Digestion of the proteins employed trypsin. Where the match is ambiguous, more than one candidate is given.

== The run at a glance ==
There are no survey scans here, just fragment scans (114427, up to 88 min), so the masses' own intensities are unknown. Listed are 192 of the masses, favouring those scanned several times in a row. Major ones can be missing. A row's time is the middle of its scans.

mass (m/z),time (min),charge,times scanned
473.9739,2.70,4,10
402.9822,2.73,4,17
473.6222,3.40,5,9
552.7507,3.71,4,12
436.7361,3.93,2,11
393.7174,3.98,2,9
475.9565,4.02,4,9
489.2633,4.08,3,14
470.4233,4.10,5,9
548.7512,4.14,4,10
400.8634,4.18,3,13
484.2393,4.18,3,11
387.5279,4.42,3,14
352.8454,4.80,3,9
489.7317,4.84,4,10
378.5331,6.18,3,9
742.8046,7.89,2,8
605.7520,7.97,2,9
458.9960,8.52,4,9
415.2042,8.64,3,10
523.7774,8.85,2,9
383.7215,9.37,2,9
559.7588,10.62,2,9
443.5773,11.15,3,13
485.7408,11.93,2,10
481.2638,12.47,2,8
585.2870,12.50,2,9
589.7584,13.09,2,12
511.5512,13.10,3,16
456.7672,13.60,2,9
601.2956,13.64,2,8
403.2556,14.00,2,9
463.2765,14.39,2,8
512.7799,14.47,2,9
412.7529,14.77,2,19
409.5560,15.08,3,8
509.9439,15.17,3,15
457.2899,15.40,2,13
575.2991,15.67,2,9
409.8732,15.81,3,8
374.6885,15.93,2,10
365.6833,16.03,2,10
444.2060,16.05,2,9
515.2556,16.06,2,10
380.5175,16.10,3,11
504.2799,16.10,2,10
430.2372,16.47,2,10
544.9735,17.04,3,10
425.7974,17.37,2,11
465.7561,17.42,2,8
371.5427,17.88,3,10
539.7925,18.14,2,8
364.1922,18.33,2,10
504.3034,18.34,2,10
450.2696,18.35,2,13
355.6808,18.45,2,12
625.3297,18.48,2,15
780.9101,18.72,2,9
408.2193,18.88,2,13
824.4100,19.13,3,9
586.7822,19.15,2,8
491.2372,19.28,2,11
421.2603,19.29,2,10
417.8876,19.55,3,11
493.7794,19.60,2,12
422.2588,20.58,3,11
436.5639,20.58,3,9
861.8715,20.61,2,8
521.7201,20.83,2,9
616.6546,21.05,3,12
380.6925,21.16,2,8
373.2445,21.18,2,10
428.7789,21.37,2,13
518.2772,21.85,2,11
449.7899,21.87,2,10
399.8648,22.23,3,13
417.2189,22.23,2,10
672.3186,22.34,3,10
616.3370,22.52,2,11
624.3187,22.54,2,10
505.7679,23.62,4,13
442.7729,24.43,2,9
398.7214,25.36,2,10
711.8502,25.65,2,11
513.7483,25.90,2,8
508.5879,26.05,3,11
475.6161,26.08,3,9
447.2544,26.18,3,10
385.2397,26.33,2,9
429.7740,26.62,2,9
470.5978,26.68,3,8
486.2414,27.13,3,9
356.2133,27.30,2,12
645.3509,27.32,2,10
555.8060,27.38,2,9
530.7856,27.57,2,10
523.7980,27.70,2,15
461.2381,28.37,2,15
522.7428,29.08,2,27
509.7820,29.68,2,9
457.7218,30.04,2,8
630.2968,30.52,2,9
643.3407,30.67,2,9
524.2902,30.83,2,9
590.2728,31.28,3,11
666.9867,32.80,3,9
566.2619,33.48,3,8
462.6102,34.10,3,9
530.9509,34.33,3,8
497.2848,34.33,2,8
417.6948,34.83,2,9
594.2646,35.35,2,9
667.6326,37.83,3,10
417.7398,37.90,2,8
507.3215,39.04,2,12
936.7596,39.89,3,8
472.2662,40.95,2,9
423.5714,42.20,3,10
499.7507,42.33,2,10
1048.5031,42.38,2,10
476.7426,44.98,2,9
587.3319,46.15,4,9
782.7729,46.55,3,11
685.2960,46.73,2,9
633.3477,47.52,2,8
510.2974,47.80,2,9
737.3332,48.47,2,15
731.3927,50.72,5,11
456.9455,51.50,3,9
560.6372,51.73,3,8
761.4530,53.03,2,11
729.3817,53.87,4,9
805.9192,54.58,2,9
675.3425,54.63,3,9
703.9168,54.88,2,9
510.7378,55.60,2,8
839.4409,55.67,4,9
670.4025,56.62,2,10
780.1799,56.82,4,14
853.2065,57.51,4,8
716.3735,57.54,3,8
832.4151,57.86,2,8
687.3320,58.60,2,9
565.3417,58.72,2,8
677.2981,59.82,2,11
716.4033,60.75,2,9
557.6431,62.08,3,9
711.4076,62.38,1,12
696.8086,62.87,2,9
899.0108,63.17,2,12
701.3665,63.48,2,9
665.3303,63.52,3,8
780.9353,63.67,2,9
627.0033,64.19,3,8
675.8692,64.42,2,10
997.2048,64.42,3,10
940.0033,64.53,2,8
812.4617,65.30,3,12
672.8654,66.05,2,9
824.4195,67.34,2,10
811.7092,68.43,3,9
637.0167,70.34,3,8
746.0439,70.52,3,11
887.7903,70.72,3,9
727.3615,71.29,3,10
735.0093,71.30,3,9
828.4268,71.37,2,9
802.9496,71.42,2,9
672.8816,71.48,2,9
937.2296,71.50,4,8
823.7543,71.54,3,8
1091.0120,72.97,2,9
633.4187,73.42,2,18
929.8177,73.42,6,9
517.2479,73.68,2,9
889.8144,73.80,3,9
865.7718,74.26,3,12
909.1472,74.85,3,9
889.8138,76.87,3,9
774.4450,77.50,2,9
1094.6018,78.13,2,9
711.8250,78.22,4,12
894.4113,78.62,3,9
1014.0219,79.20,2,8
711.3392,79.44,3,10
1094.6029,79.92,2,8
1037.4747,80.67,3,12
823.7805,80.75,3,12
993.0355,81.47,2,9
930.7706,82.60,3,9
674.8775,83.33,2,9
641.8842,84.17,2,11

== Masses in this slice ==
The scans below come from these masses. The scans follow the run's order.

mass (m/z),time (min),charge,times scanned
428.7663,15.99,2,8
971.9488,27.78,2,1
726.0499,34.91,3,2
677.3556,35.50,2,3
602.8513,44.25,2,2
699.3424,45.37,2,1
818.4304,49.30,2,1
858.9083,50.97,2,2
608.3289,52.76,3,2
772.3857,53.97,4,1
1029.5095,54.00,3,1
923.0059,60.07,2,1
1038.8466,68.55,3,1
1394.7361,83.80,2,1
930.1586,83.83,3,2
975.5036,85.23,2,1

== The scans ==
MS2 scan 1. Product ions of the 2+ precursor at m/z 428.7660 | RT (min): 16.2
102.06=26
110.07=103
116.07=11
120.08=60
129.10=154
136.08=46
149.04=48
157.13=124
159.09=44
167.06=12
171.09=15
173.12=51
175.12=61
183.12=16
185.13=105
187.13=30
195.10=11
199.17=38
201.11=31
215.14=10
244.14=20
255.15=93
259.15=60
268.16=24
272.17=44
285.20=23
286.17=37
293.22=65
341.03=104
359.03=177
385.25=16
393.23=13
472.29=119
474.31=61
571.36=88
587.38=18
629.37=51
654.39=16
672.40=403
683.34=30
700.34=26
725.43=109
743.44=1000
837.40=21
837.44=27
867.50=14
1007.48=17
Candidate peptides:
1) LATVTRVP (99%)
Peak assignments:
m/z 116.07: y1
m/z 157.13: a2
m/z 185.13: b2
m/z 215.14: y2
m/z 286.17: b3
m/z 472.29: y4
m/z 571.36: y5
m/z 654.39: y6-H2O
m/z 672.40: y6
m/z 725.43: y7-H2O
m/z 743.44: y7

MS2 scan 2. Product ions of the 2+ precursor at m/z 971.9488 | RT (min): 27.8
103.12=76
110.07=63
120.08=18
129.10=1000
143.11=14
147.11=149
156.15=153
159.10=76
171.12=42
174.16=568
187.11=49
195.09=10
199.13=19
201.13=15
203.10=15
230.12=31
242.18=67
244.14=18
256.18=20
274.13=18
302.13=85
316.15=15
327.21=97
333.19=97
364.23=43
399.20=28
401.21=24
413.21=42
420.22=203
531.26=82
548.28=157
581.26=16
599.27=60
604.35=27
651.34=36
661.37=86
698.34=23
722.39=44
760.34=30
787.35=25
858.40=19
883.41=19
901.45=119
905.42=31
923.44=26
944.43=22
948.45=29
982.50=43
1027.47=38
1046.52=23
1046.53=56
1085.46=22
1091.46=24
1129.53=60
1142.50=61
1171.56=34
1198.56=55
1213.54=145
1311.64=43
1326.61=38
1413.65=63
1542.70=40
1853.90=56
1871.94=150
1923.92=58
Candidate peptides:
1) SVDVESIADEEAVAEHDK (99%)
Peak assignments:
m/z 110.07: immonium H
m/z 129.10: y1-H2O
m/z 147.11: y1
m/z 187.11: b2
m/z 274.13: a3
m/z 302.13: b3
m/z 399.20: y3
m/z 401.21: b4
m/z 581.26: y5-H2O
m/z 599.27: y5
m/z 698.34: y6
m/z 1027.47: y9
m/z 1142.50: y10
m/z 1213.54: y11
m/z 1326.61: y12
m/z 1413.65: y13
m/z 1542.70: y14

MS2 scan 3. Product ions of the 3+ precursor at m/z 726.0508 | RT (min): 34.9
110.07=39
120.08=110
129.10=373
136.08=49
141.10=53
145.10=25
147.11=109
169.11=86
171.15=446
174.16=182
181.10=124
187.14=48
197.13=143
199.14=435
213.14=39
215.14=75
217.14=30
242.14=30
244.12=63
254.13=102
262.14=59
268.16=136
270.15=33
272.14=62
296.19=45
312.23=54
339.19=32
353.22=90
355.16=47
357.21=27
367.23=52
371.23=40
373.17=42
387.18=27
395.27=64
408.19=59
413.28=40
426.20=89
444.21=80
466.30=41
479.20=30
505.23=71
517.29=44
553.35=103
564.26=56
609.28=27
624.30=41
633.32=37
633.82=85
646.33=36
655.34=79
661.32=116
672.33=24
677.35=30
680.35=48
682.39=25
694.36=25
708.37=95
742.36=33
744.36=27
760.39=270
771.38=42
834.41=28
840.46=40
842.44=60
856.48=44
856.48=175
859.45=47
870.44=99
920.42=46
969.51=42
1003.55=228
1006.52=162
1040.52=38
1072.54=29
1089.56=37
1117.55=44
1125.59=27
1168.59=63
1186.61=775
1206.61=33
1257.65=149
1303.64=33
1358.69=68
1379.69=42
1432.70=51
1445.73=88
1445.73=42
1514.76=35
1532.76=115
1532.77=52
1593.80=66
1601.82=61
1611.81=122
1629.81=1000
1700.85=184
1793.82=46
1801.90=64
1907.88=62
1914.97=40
Candidate peptides:
1) VIITAPSADAPMFVVGVNEDK as its M+3 isotope (90%)
Peak assignments:
m/z 120.08: immonium F
m/z 129.10: y1-H2O
m/z 262.14: y2
m/z 373.17: y3-H2O
m/z 505.23: y4
m/z 661.32: y6
m/z 760.39: y7
m/z 859.45: y8
m/z 1006.52: y9

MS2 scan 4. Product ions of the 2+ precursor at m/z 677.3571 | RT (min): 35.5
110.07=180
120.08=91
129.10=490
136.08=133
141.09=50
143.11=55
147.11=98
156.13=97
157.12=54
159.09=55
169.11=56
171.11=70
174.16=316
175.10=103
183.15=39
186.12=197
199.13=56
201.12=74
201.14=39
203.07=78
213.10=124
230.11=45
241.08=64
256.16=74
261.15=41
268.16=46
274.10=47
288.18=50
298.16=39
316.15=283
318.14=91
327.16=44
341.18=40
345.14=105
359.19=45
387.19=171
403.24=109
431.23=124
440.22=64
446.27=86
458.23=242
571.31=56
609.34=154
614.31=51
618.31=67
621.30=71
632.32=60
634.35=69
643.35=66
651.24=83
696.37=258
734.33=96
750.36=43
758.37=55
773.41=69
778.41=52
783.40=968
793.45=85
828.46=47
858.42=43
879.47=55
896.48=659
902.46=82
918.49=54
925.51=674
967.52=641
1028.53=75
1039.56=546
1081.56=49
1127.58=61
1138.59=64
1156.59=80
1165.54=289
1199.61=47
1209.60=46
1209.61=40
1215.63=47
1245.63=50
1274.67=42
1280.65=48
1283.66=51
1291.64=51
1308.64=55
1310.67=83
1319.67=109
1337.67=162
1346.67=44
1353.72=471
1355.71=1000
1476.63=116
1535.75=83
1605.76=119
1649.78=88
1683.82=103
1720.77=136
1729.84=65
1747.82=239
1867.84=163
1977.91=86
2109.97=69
Candidate peptides:
1) SDIAALSSYGTIR (99%)
Peak assignments:
m/z 136.08: immonium Y
m/z 203.07: b2
m/z 316.15: b3
m/z 359.19: a4
m/z 387.19: b4
m/z 440.22: b5-H2O
m/z 446.27: y4
m/z 458.23: b5
m/z 571.31: b6
m/z 609.34: y5
m/z 696.37: y6
m/z 783.40: y7
m/z 896.48: y8
m/z 967.52: y9

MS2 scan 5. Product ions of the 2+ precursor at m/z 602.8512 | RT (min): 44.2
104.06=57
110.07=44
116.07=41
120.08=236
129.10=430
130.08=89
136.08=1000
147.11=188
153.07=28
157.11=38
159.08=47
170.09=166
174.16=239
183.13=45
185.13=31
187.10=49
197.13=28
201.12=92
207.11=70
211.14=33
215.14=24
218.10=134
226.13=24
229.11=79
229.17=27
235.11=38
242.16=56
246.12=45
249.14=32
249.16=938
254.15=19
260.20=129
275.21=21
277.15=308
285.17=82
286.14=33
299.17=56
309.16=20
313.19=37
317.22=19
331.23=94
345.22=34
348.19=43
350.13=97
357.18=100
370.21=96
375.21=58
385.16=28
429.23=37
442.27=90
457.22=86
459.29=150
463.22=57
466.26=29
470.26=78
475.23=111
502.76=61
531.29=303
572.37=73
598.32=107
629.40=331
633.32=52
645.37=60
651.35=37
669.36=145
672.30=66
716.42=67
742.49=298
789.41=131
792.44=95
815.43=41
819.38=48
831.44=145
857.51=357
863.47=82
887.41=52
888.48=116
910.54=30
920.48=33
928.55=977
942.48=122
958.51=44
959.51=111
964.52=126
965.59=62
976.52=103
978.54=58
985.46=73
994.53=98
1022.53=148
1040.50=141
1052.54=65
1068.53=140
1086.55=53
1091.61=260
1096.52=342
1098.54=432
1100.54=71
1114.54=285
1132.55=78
Candidate peptides:
1) LYADLGLQAIK (99%)
Peak assignments:
m/z 129.10: y1-H2O
m/z 136.08: immonium Y
m/z 147.11: y1
m/z 185.13: int. AI
m/z 207.11: int. YA-CO
m/z 235.11: int. YA
m/z 249.16: a2
m/z 260.20: y2
m/z 277.15: b2
m/z 286.14: int. DLG
m/z 299.17: int. GLQ
m/z 313.19: int. LQA
m/z 331.23: y3
m/z 348.19: b3
m/z 350.13: int. YAD
m/z 357.18: int. ADLG
m/z 370.21: int. GLQA
m/z 442.27: y4-NH3
m/z 459.29: y4
m/z 463.22: b4
m/z 572.37: y5
m/z 629.40: y6
m/z 633.32: b6
m/z 742.49: y7
m/z 857.51: y8
m/z 910.54: y9-H2O
m/z 928.55: y9
m/z 1091.61: y10

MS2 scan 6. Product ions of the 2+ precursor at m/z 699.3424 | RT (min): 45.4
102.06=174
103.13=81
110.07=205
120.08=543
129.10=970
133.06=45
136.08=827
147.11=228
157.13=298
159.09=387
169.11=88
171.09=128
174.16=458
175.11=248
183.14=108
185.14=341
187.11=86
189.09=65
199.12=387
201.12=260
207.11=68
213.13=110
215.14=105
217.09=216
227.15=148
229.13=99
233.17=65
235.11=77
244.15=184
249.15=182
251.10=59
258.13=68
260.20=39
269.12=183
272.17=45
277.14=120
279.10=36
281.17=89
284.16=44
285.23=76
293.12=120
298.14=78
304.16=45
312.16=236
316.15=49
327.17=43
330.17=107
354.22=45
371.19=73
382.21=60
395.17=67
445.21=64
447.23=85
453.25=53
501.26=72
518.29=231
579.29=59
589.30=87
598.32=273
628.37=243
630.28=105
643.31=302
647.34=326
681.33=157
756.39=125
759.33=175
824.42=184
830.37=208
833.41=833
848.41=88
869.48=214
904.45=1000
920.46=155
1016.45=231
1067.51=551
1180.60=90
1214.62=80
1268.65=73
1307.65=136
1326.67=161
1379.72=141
Candidate peptides:
1) ESLYAWETLER as its M+1 isotope (99%)
Peak assignments:
m/z 102.06: a1
m/z 136.08: immonium Y
m/z 159.09: immonium W
m/z 189.09: a2
m/z 304.16: y2
m/z 312.16: b3-H2O
m/z 330.17: b3
m/z 501.26: y4-NH3
m/z 518.29: y4
m/z 647.34: y5
m/z 833.41: y6
m/z 904.45: y7
m/z 1067.51: y8
m/z 1180.60: y9

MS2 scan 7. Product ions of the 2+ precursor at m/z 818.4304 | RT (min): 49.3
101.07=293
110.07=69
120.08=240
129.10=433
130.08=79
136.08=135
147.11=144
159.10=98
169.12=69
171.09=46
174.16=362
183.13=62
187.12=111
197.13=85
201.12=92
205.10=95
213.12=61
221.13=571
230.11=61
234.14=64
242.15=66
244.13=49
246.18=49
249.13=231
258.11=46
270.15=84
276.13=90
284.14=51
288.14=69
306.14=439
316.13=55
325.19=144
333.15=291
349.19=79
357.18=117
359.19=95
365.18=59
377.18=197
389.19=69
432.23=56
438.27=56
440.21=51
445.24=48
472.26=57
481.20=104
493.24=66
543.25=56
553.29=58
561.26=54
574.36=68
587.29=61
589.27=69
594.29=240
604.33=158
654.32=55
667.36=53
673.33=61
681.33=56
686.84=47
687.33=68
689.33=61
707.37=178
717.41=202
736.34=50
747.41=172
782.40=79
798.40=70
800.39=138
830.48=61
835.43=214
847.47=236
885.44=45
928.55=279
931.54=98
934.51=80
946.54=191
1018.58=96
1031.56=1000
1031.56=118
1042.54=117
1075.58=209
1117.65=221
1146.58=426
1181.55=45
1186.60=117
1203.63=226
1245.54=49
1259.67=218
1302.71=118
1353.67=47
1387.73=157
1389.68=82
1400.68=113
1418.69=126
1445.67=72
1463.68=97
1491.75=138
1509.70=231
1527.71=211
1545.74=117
Candidate peptides:
1) TFGALDPVQITQMSK (90%)
Peak assignments:
m/z 101.07: immonium Q
m/z 120.08: immonium F
m/z 147.11: y1
m/z 221.13: a2
m/z 234.14: y2
m/z 242.15: int. GAL
m/z 249.13: b2
m/z 276.13: int. FGA
m/z 306.14: b3
m/z 325.19: int. PVQ
m/z 349.19: a4
m/z 357.18: int. GALD
m/z 365.18: y3
m/z 377.18: b4
m/z 440.21: int. DPVQ
m/z 472.26: b5-H2O
m/z 493.24: y4
m/z 587.29: b6-H2O
m/z 594.29: y5
m/z 707.37: y6
m/z 835.43: y7
m/z 934.51: y8
m/z 1031.56: y9
m/z 1146.58: y10
m/z 1259.67: y11
m/z 1387.73: y13

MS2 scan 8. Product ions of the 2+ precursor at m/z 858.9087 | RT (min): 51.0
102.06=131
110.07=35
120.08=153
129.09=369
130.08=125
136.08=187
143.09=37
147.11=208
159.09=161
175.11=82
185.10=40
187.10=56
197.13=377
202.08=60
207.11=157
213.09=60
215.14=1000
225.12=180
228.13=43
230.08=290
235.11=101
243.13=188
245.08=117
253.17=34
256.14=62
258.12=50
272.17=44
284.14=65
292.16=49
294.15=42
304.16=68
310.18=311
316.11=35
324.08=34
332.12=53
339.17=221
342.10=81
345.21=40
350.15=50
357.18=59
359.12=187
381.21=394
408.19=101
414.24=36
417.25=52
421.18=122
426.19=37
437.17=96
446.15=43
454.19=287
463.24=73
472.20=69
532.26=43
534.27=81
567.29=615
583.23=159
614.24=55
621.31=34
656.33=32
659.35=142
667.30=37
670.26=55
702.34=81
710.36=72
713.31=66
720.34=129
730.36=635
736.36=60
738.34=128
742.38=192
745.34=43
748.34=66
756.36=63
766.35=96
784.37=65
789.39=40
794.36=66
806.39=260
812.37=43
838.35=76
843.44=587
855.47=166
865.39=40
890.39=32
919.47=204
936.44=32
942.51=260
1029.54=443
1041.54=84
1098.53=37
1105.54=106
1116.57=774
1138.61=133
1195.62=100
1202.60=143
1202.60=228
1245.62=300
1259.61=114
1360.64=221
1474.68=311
Candidate peptides:
1) EINDESSVLYWAYK (99%)
Peak assignments:
m/z 102.06: a1
m/z 136.08: immonium Y
m/z 147.11: y1
m/z 159.09: immonium W
m/z 202.08: int. ND-CO
m/z 207.11: int. AY-CO
m/z 215.14: a2
m/z 225.12: b2-H2O
m/z 228.13: int. IN
m/z 230.08: int. ND
m/z 235.11: int. AY
m/z 243.13: b2
m/z 258.12: int. WA
m/z 310.18: y2
m/z 339.17: b3-H2O
m/z 350.15: int. YW
m/z 357.18: b3
m/z 381.21: y3
m/z 446.15: int. NDES
m/z 454.19: b4-H2O
m/z 463.24: y7-NH3^2
m/z 472.20: b4
m/z 534.27: int. LYWA
m/z 567.29: y4
m/z 583.23: b5-H2O
m/z 670.26: b6-H2O
m/z 730.36: y5
m/z 843.44: y6
m/z 942.51: y7
m/z 1029.54: y8
m/z 1116.57: y9
m/z 1245.62: y10
m/z 1360.64: y11
m/z 1474.68: y12

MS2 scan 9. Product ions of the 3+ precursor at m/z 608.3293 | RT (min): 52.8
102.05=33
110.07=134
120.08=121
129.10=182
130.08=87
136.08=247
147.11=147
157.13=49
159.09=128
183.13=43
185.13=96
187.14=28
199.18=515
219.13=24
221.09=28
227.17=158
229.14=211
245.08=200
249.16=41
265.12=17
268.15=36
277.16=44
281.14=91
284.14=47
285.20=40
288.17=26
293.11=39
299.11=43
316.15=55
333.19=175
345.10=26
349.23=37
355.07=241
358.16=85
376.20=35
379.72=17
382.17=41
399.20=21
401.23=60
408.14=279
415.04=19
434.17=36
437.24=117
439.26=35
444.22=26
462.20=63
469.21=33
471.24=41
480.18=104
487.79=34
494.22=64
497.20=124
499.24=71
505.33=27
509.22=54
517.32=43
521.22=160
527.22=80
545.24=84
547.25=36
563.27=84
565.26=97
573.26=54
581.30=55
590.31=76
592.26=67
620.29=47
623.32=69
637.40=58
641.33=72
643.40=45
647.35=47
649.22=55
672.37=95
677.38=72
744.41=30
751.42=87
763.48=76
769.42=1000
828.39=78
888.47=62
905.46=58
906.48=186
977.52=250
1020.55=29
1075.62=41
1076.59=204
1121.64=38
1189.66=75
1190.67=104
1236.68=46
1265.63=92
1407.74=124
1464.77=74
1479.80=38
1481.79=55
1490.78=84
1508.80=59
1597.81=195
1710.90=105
Candidate peptides:
1) ILDEYLVAHPPLEWK (99%)
Peak assignments:
m/z 102.05: immonium E
m/z 110.07: immonium H
m/z 129.10: y1-H2O
m/z 136.08: immonium Y
m/z 147.11: y1
m/z 159.09: immonium W
m/z 199.18: a2
m/z 333.19: y2
m/z 358.16: int. LDE
m/z 437.24: int. PPLE
m/z 444.22: y3-H2O
m/z 471.24: b4
m/z 521.22: int. LDEY
m/z 672.37: y5
m/z 751.42: y6-H2O
m/z 769.42: y6
m/z 888.47: y7-H2O
m/z 906.48: y7
m/z 977.52: y8
m/z 1076.59: y9
m/z 1189.66: y10
m/z 1190.67: y10 iso1
m/z 1481.79: y12
m/z 1490.78: b13

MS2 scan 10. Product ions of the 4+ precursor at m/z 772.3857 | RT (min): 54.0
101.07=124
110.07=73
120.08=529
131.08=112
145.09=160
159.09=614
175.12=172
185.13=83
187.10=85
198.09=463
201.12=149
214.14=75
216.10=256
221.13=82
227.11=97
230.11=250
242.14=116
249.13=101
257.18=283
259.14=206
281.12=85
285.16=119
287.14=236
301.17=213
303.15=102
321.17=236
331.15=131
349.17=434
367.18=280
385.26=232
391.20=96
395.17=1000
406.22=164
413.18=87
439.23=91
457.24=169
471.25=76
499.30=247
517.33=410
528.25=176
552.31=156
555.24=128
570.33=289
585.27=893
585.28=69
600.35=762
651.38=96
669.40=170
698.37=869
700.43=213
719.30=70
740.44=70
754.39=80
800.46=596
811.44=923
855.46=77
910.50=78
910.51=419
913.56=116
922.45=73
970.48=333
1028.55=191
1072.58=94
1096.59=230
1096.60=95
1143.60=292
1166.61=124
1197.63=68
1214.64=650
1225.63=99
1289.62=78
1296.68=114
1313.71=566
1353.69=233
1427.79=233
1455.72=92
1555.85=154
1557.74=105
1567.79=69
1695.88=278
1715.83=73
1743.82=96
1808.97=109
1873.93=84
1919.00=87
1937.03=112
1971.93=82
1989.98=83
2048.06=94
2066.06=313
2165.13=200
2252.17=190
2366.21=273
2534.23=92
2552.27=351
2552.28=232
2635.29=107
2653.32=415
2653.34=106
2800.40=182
Candidate peptides:
1) ASGAFTGENSVEQIKDVGAEWVILGHSER (99%)
Peak assignments:
m/z 101.07: immonium Q
m/z 110.07: immonium H
m/z 120.08: immonium F
m/z 131.08: a2
m/z 175.12: y1
m/z 187.10: y3-H2O^2
m/z 198.09: b3-H2O
m/z 216.10: b3
m/z 259.14: a4
m/z 287.14: b4
m/z 391.20: y3
m/z 528.25: y4
m/z 585.27: y5
m/z 811.44: y7
m/z 910.51: y8
m/z 922.45: b19-H2O^2
m/z 1096.59: y9
m/z 1225.63: y10
m/z 1296.68: y11
m/z 1353.69: y12
m/z 1455.72: y27-H2O^2
m/z 1567.79: y14
m/z 1695.88: y15
m/z 1715.83: b17-H2O
m/z 1808.97: y16
m/z 1919.00: y17-H2O
m/z 1937.03: y17
m/z 2048.06: y18-H2O
m/z 2066.06: y18
m/z 2165.13: y19
m/z 2252.17: y20
m/z 2366.21: y21
m/z 2552.27: y23
m/z 2635.29: y24-H2O
m/z 2653.32: y24
m/z 2800.40: y25

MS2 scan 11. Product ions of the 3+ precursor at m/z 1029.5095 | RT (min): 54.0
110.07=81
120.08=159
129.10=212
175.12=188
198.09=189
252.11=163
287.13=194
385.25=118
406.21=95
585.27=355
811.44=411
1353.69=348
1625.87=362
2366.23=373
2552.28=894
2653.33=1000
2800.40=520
Same neutral mass as scan 10, at another charge and at about the same time. Recurring here: scan 10's y1, y5, y7, y12, y21, y23, y24 and y25.
Candidate peptides:
1) ASGAFTGENSVEQIKDVGAEWVILGHSER (90%)
Peak assignments:
m/z 110.07: immonium H
m/z 120.08: immonium F
m/z 175.12: y1
m/z 198.09: b3-H2O
m/z 287.13: b4
m/z 585.27: y5
m/z 811.44: y7
m/z 1353.69: y12
m/z 2366.23: y21
m/z 2552.28: y23
m/z 2653.33: y24
m/z 2800.40: y25

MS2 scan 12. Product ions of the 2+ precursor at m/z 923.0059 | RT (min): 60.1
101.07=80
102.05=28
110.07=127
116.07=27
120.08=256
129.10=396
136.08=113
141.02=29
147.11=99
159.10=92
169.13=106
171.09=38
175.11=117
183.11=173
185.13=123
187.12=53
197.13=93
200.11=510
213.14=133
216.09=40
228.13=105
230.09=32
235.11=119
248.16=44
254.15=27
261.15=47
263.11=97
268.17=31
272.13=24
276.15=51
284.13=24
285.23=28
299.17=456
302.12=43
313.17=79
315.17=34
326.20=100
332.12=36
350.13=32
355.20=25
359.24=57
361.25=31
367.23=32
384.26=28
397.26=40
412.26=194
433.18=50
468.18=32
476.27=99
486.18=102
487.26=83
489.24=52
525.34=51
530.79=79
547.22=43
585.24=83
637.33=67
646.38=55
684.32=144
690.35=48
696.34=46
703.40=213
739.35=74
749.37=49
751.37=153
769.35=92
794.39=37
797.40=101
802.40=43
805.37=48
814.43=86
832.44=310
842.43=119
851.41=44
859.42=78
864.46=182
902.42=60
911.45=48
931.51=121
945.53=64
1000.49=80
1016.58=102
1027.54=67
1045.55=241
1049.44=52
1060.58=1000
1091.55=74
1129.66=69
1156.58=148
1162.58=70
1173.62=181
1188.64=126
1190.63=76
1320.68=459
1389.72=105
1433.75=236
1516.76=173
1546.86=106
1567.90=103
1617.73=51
Candidate peptides:
1) AQVLLFQNVEGGIDLTK (99%)
Peak assignments:
m/z 101.07: immonium Q
m/z 120.08: immonium F
m/z 129.10: y1-H2O
m/z 200.11: b2
m/z 248.16: y2
m/z 299.17: b3
m/z 361.25: y3
m/z 384.26: a4
m/z 412.26: b4
m/z 476.27: y4
m/z 525.34: b5
m/z 646.38: y6
m/z 703.40: y7
m/z 814.43: y8-H2O
m/z 832.44: y8
m/z 931.51: y9
m/z 1027.54: y10-H2O
m/z 1045.55: y10
m/z 1156.58: y11-NH3
m/z 1173.62: y11
m/z 1320.68: y12
m/z 1546.86: y14

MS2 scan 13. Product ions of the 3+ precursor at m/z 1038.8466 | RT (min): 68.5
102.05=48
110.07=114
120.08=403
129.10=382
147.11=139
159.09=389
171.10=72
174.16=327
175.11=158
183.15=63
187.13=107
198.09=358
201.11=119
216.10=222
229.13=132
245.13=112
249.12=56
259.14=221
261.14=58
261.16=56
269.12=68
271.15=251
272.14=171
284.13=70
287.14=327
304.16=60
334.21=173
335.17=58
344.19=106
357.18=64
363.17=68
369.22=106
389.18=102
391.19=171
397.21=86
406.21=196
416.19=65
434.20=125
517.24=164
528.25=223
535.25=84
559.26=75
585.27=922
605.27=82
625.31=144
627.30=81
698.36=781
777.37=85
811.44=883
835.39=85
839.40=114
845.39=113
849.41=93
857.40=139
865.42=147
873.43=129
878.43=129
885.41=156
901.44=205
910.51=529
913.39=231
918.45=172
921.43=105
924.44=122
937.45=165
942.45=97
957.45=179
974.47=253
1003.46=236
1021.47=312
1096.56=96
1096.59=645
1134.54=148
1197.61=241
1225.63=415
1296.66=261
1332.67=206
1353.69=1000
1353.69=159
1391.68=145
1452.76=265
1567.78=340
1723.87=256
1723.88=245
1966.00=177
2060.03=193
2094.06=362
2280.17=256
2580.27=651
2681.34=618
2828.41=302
Relative to scan 10, this peptide measures about 28.00 Da heavier. Shared peaks include that scan's y5, y7, y8, y9, y10, y11, y12 and y14. Shifted by that mass: that scan's y15 to 1723.88, y18 to 2094.06, y20 to 2280.17, y23 to 2580.27, y24 to 2681.34.
Candidate peptides:
1) ASGAFTGENSVEQIK(fo)DVGAEWVILGHSER (90%)
Peak assignments:
m/z 110.07: immonium H
m/z 120.08: immonium F
m/z 159.09: immonium W
m/z 198.09: b3-H2O
m/z 216.10: b3
m/z 249.12: int. FT
m/z 259.14: a4
m/z 269.12: b4-H2O
m/z 287.14: b4
m/z 304.16: y2
m/z 357.18: int. VEQ
m/z 363.17: int. SGAF
m/z 391.19: y3
m/z 406.21: a5
m/z 416.19: b5-H2O
m/z 434.20: b5
m/z 517.24: b6-H2O
m/z 528.25: y4
m/z 535.25: b6
m/z 585.27: y5
m/z 698.36: y6
m/z 811.44: y7
m/z 910.51: y8
m/z 1003.46: b11-H2O
m/z 1021.47: b11
m/z 1096.59: y9
m/z 1197.61: y21^2
m/z 1225.63: y10
m/z 1296.66: y11
m/z 1332.67: y24-NH3^2
m/z 1353.69: y12
m/z 1452.76: y13
m/z 1567.78: y14
m/z 1723.88: y15
m/z 2094.06: y18
m/z 2280.17: y20
m/z 2580.27: y23
m/z 2681.34: y24
m/z 2828.41: y25

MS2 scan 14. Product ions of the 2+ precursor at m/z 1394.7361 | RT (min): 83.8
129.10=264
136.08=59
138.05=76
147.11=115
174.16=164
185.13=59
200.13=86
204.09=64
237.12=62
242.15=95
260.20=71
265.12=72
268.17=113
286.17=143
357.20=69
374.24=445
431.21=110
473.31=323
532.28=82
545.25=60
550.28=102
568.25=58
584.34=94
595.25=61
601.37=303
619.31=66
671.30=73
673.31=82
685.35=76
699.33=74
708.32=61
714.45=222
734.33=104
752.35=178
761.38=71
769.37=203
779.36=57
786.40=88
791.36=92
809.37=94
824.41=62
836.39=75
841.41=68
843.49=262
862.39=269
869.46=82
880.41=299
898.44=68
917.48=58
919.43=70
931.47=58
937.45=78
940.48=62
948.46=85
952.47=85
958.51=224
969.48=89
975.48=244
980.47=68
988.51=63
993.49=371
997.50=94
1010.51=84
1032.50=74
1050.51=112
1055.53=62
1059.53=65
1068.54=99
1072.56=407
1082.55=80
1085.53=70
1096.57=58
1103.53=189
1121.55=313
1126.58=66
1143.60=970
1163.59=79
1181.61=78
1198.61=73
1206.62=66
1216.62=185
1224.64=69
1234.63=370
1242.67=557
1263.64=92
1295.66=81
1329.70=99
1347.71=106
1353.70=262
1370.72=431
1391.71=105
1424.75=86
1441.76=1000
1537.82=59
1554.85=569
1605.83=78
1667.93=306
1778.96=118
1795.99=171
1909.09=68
Candidate peptides:
1) ALTYTSDQLQLLAQVANDELQVNIK (99%)
Peak assignments:
m/z 129.10: y1-H2O
m/z 136.08: immonium Y
m/z 185.13: b2
m/z 237.12: int. TY-CO
m/z 260.20: y2
m/z 265.12: int. TY
m/z 268.17: b3-H2O
m/z 286.17: b3
m/z 374.24: y3
m/z 473.31: y4
m/z 532.28: b5-H2O
m/z 584.34: y5-NH3
m/z 619.31: b6-H2O
m/z 714.45: y6
m/z 734.33: b7-H2O
m/z 752.35: b7
m/z 843.49: y7
m/z 862.39: b8-H2O
m/z 880.41: b8
m/z 958.51: y8
m/z 975.48: b9-H2O
m/z 993.49: b9
m/z 1055.53: y9-NH3
m/z 1072.56: y9
m/z 1103.53: b10-H2O
m/z 1121.55: b10
m/z 1126.58: y10-NH3
m/z 1143.60: y10
m/z 1216.62: b11-H2O
m/z 1234.63: b11
m/z 1242.67: y11
m/z 1329.70: b12-H2O
m/z 1347.71: b12
m/z 1353.70: y12-NH3
m/z 1370.72: y12
m/z 1441.76: y13
m/z 1537.82: y14-NH3
m/z 1554.85: y14
m/z 1667.93: y15
m/z 1778.96: y16-NH3
m/z 1795.99: y16
m/z 1909.09: y17

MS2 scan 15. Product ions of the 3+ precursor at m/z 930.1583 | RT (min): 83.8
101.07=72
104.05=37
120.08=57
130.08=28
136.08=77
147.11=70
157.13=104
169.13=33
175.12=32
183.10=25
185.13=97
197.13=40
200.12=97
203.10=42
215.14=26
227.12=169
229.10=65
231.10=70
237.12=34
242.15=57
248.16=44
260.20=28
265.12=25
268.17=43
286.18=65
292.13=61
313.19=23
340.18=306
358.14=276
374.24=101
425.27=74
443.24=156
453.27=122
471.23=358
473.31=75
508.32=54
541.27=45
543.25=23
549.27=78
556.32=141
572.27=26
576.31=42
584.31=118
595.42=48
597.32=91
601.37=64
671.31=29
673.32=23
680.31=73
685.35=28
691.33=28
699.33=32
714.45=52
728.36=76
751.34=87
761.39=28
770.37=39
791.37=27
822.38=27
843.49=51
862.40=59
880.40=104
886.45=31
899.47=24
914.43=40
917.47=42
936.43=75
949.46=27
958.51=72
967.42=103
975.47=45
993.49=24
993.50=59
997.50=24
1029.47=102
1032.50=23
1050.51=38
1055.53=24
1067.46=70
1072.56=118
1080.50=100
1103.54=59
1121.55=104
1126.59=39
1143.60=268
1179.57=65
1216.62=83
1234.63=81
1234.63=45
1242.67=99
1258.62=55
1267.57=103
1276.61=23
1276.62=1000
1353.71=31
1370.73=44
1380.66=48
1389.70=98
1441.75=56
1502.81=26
The same neutral mass as scan 14, at another charge and at about the same time. The peaks in common include scan 14's y6, y7, y8, y9, y10, y11, y12 and y13.
Candidate peptides:
1) ALTYTSDQLQLLAQVANDELQVNIK (99%)
Peak assignments:
m/z 101.07: immonium Q
m/z 136.08: immonium Y
m/z 147.11: y1
m/z 157.13: a2
m/z 185.13: b2
m/z 260.20: y2
m/z 268.17: b3-H2O
m/z 286.18: b3
m/z 313.19: int. LAQ
m/z 374.24: y3
m/z 473.31: y4
m/z 601.37: y5
m/z 714.45: y6
m/z 843.49: y7
m/z 862.40: b8-H2O
m/z 880.40: b8
m/z 958.51: y8
m/z 975.47: b9-H2O
m/z 993.49: b9
m/z 1055.53: y9-NH3
m/z 1072.56: y9
m/z 1103.54: b10-H2O
m/z 1121.55: b10
m/z 1126.59: y10-NH3
m/z 1143.60: y10
m/z 1216.62: b11-H2O
m/z 1234.63: b11
m/z 1242.67: y11
m/z 1353.71: y12-NH3
m/z 1370.73: y12
m/z 1441.75: y13

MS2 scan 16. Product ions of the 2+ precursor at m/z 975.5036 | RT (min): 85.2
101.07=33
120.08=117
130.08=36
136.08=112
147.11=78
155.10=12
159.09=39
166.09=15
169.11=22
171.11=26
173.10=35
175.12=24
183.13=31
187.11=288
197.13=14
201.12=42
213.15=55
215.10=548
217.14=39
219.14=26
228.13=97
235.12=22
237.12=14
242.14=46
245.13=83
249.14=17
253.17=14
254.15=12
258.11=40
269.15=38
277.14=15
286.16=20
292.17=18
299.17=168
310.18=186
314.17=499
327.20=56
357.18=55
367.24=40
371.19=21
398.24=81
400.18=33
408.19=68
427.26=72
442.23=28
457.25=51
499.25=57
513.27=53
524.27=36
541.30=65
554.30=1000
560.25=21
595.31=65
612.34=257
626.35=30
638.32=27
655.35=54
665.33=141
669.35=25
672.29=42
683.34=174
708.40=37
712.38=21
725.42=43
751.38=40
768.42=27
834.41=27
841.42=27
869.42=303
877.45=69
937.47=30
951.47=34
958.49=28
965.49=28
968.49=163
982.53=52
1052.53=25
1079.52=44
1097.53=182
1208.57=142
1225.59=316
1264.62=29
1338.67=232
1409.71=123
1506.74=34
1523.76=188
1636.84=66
Candidate peptides:
1) DVVINAIQEVWEPFYK (99%)
Peak assignments:
m/z 101.07: immonium Q
m/z 120.08: immonium F
m/z 136.08: immonium Y
m/z 147.11: y1
m/z 159.09: immonium W
m/z 187.11: a2
m/z 215.10: b2
m/z 228.13: int. IN
m/z 245.13: int. PF
m/z 258.11: int. QE
m/z 286.16: int. VW
m/z 292.17: y2-H2O
m/z 299.17: int. INA
m/z 310.18: y2
m/z 314.17: b3
m/z 327.20: int. VIN
m/z 357.18: int. QEV
m/z 371.19: int. IQE
m/z 408.19: int. PFY
m/z 427.26: b4
m/z 442.23: int. AIQE
m/z 457.25: y3
m/z 524.27: b5-NH3
m/z 541.30: b5
m/z 554.30: y4
m/z 560.25: int. WEPF
m/z 595.31: b6-NH3
m/z 612.34: b6
m/z 665.33: y5-H2O
m/z 683.34: y5
m/z 708.40: b7-NH3
m/z 725.42: b7
m/z 869.42: y6
m/z 951.47: y7-NH3
m/z 965.49: b9-NH3
m/z 968.49: y7
m/z 982.53: b9
m/z 1079.52: y8-H2O
m/z 1097.53: y8
m/z 1208.57: y9-NH3
m/z 1225.59: y9
m/z 1338.67: y10
m/z 1409.71: y11
m/z 1506.74: y12-NH3
m/z 1523.76: y12
m/z 1636.84: y13

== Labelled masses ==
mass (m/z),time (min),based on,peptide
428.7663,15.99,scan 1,LATVTRVP
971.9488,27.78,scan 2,SVDVESIADEEAVAEHDK
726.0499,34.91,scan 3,VIITAPSADAPMFVVGVNEDK as its M+3 isotope
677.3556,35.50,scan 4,SDIAALSSYGTIR
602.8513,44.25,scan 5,LYADLGLQAIK
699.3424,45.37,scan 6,ESLYAWETLER as its M+1 isotope
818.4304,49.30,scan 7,TFGALDPVQITQMSK
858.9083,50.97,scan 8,EINDESSVLYWAYK
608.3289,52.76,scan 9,ILDEYLVAHPPLEWK
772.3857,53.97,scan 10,ASGAFTGENSVEQIKDVGAEWVILGHSER
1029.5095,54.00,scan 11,ASGAFTGENSVEQIKDVGAEWVILGHSER
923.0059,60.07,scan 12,AQVLLFQNVEGGIDLTK
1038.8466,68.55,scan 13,ASGAFTGENSVEQIK(fo)DVGAEWVILGHSER
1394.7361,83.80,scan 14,ALTYTSDQLQLLAQVANDELQVNIK
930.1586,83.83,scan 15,ALTYTSDQLQLLAQVANDELQVNIK
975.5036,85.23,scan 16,DVVINAIQEVWEPFYK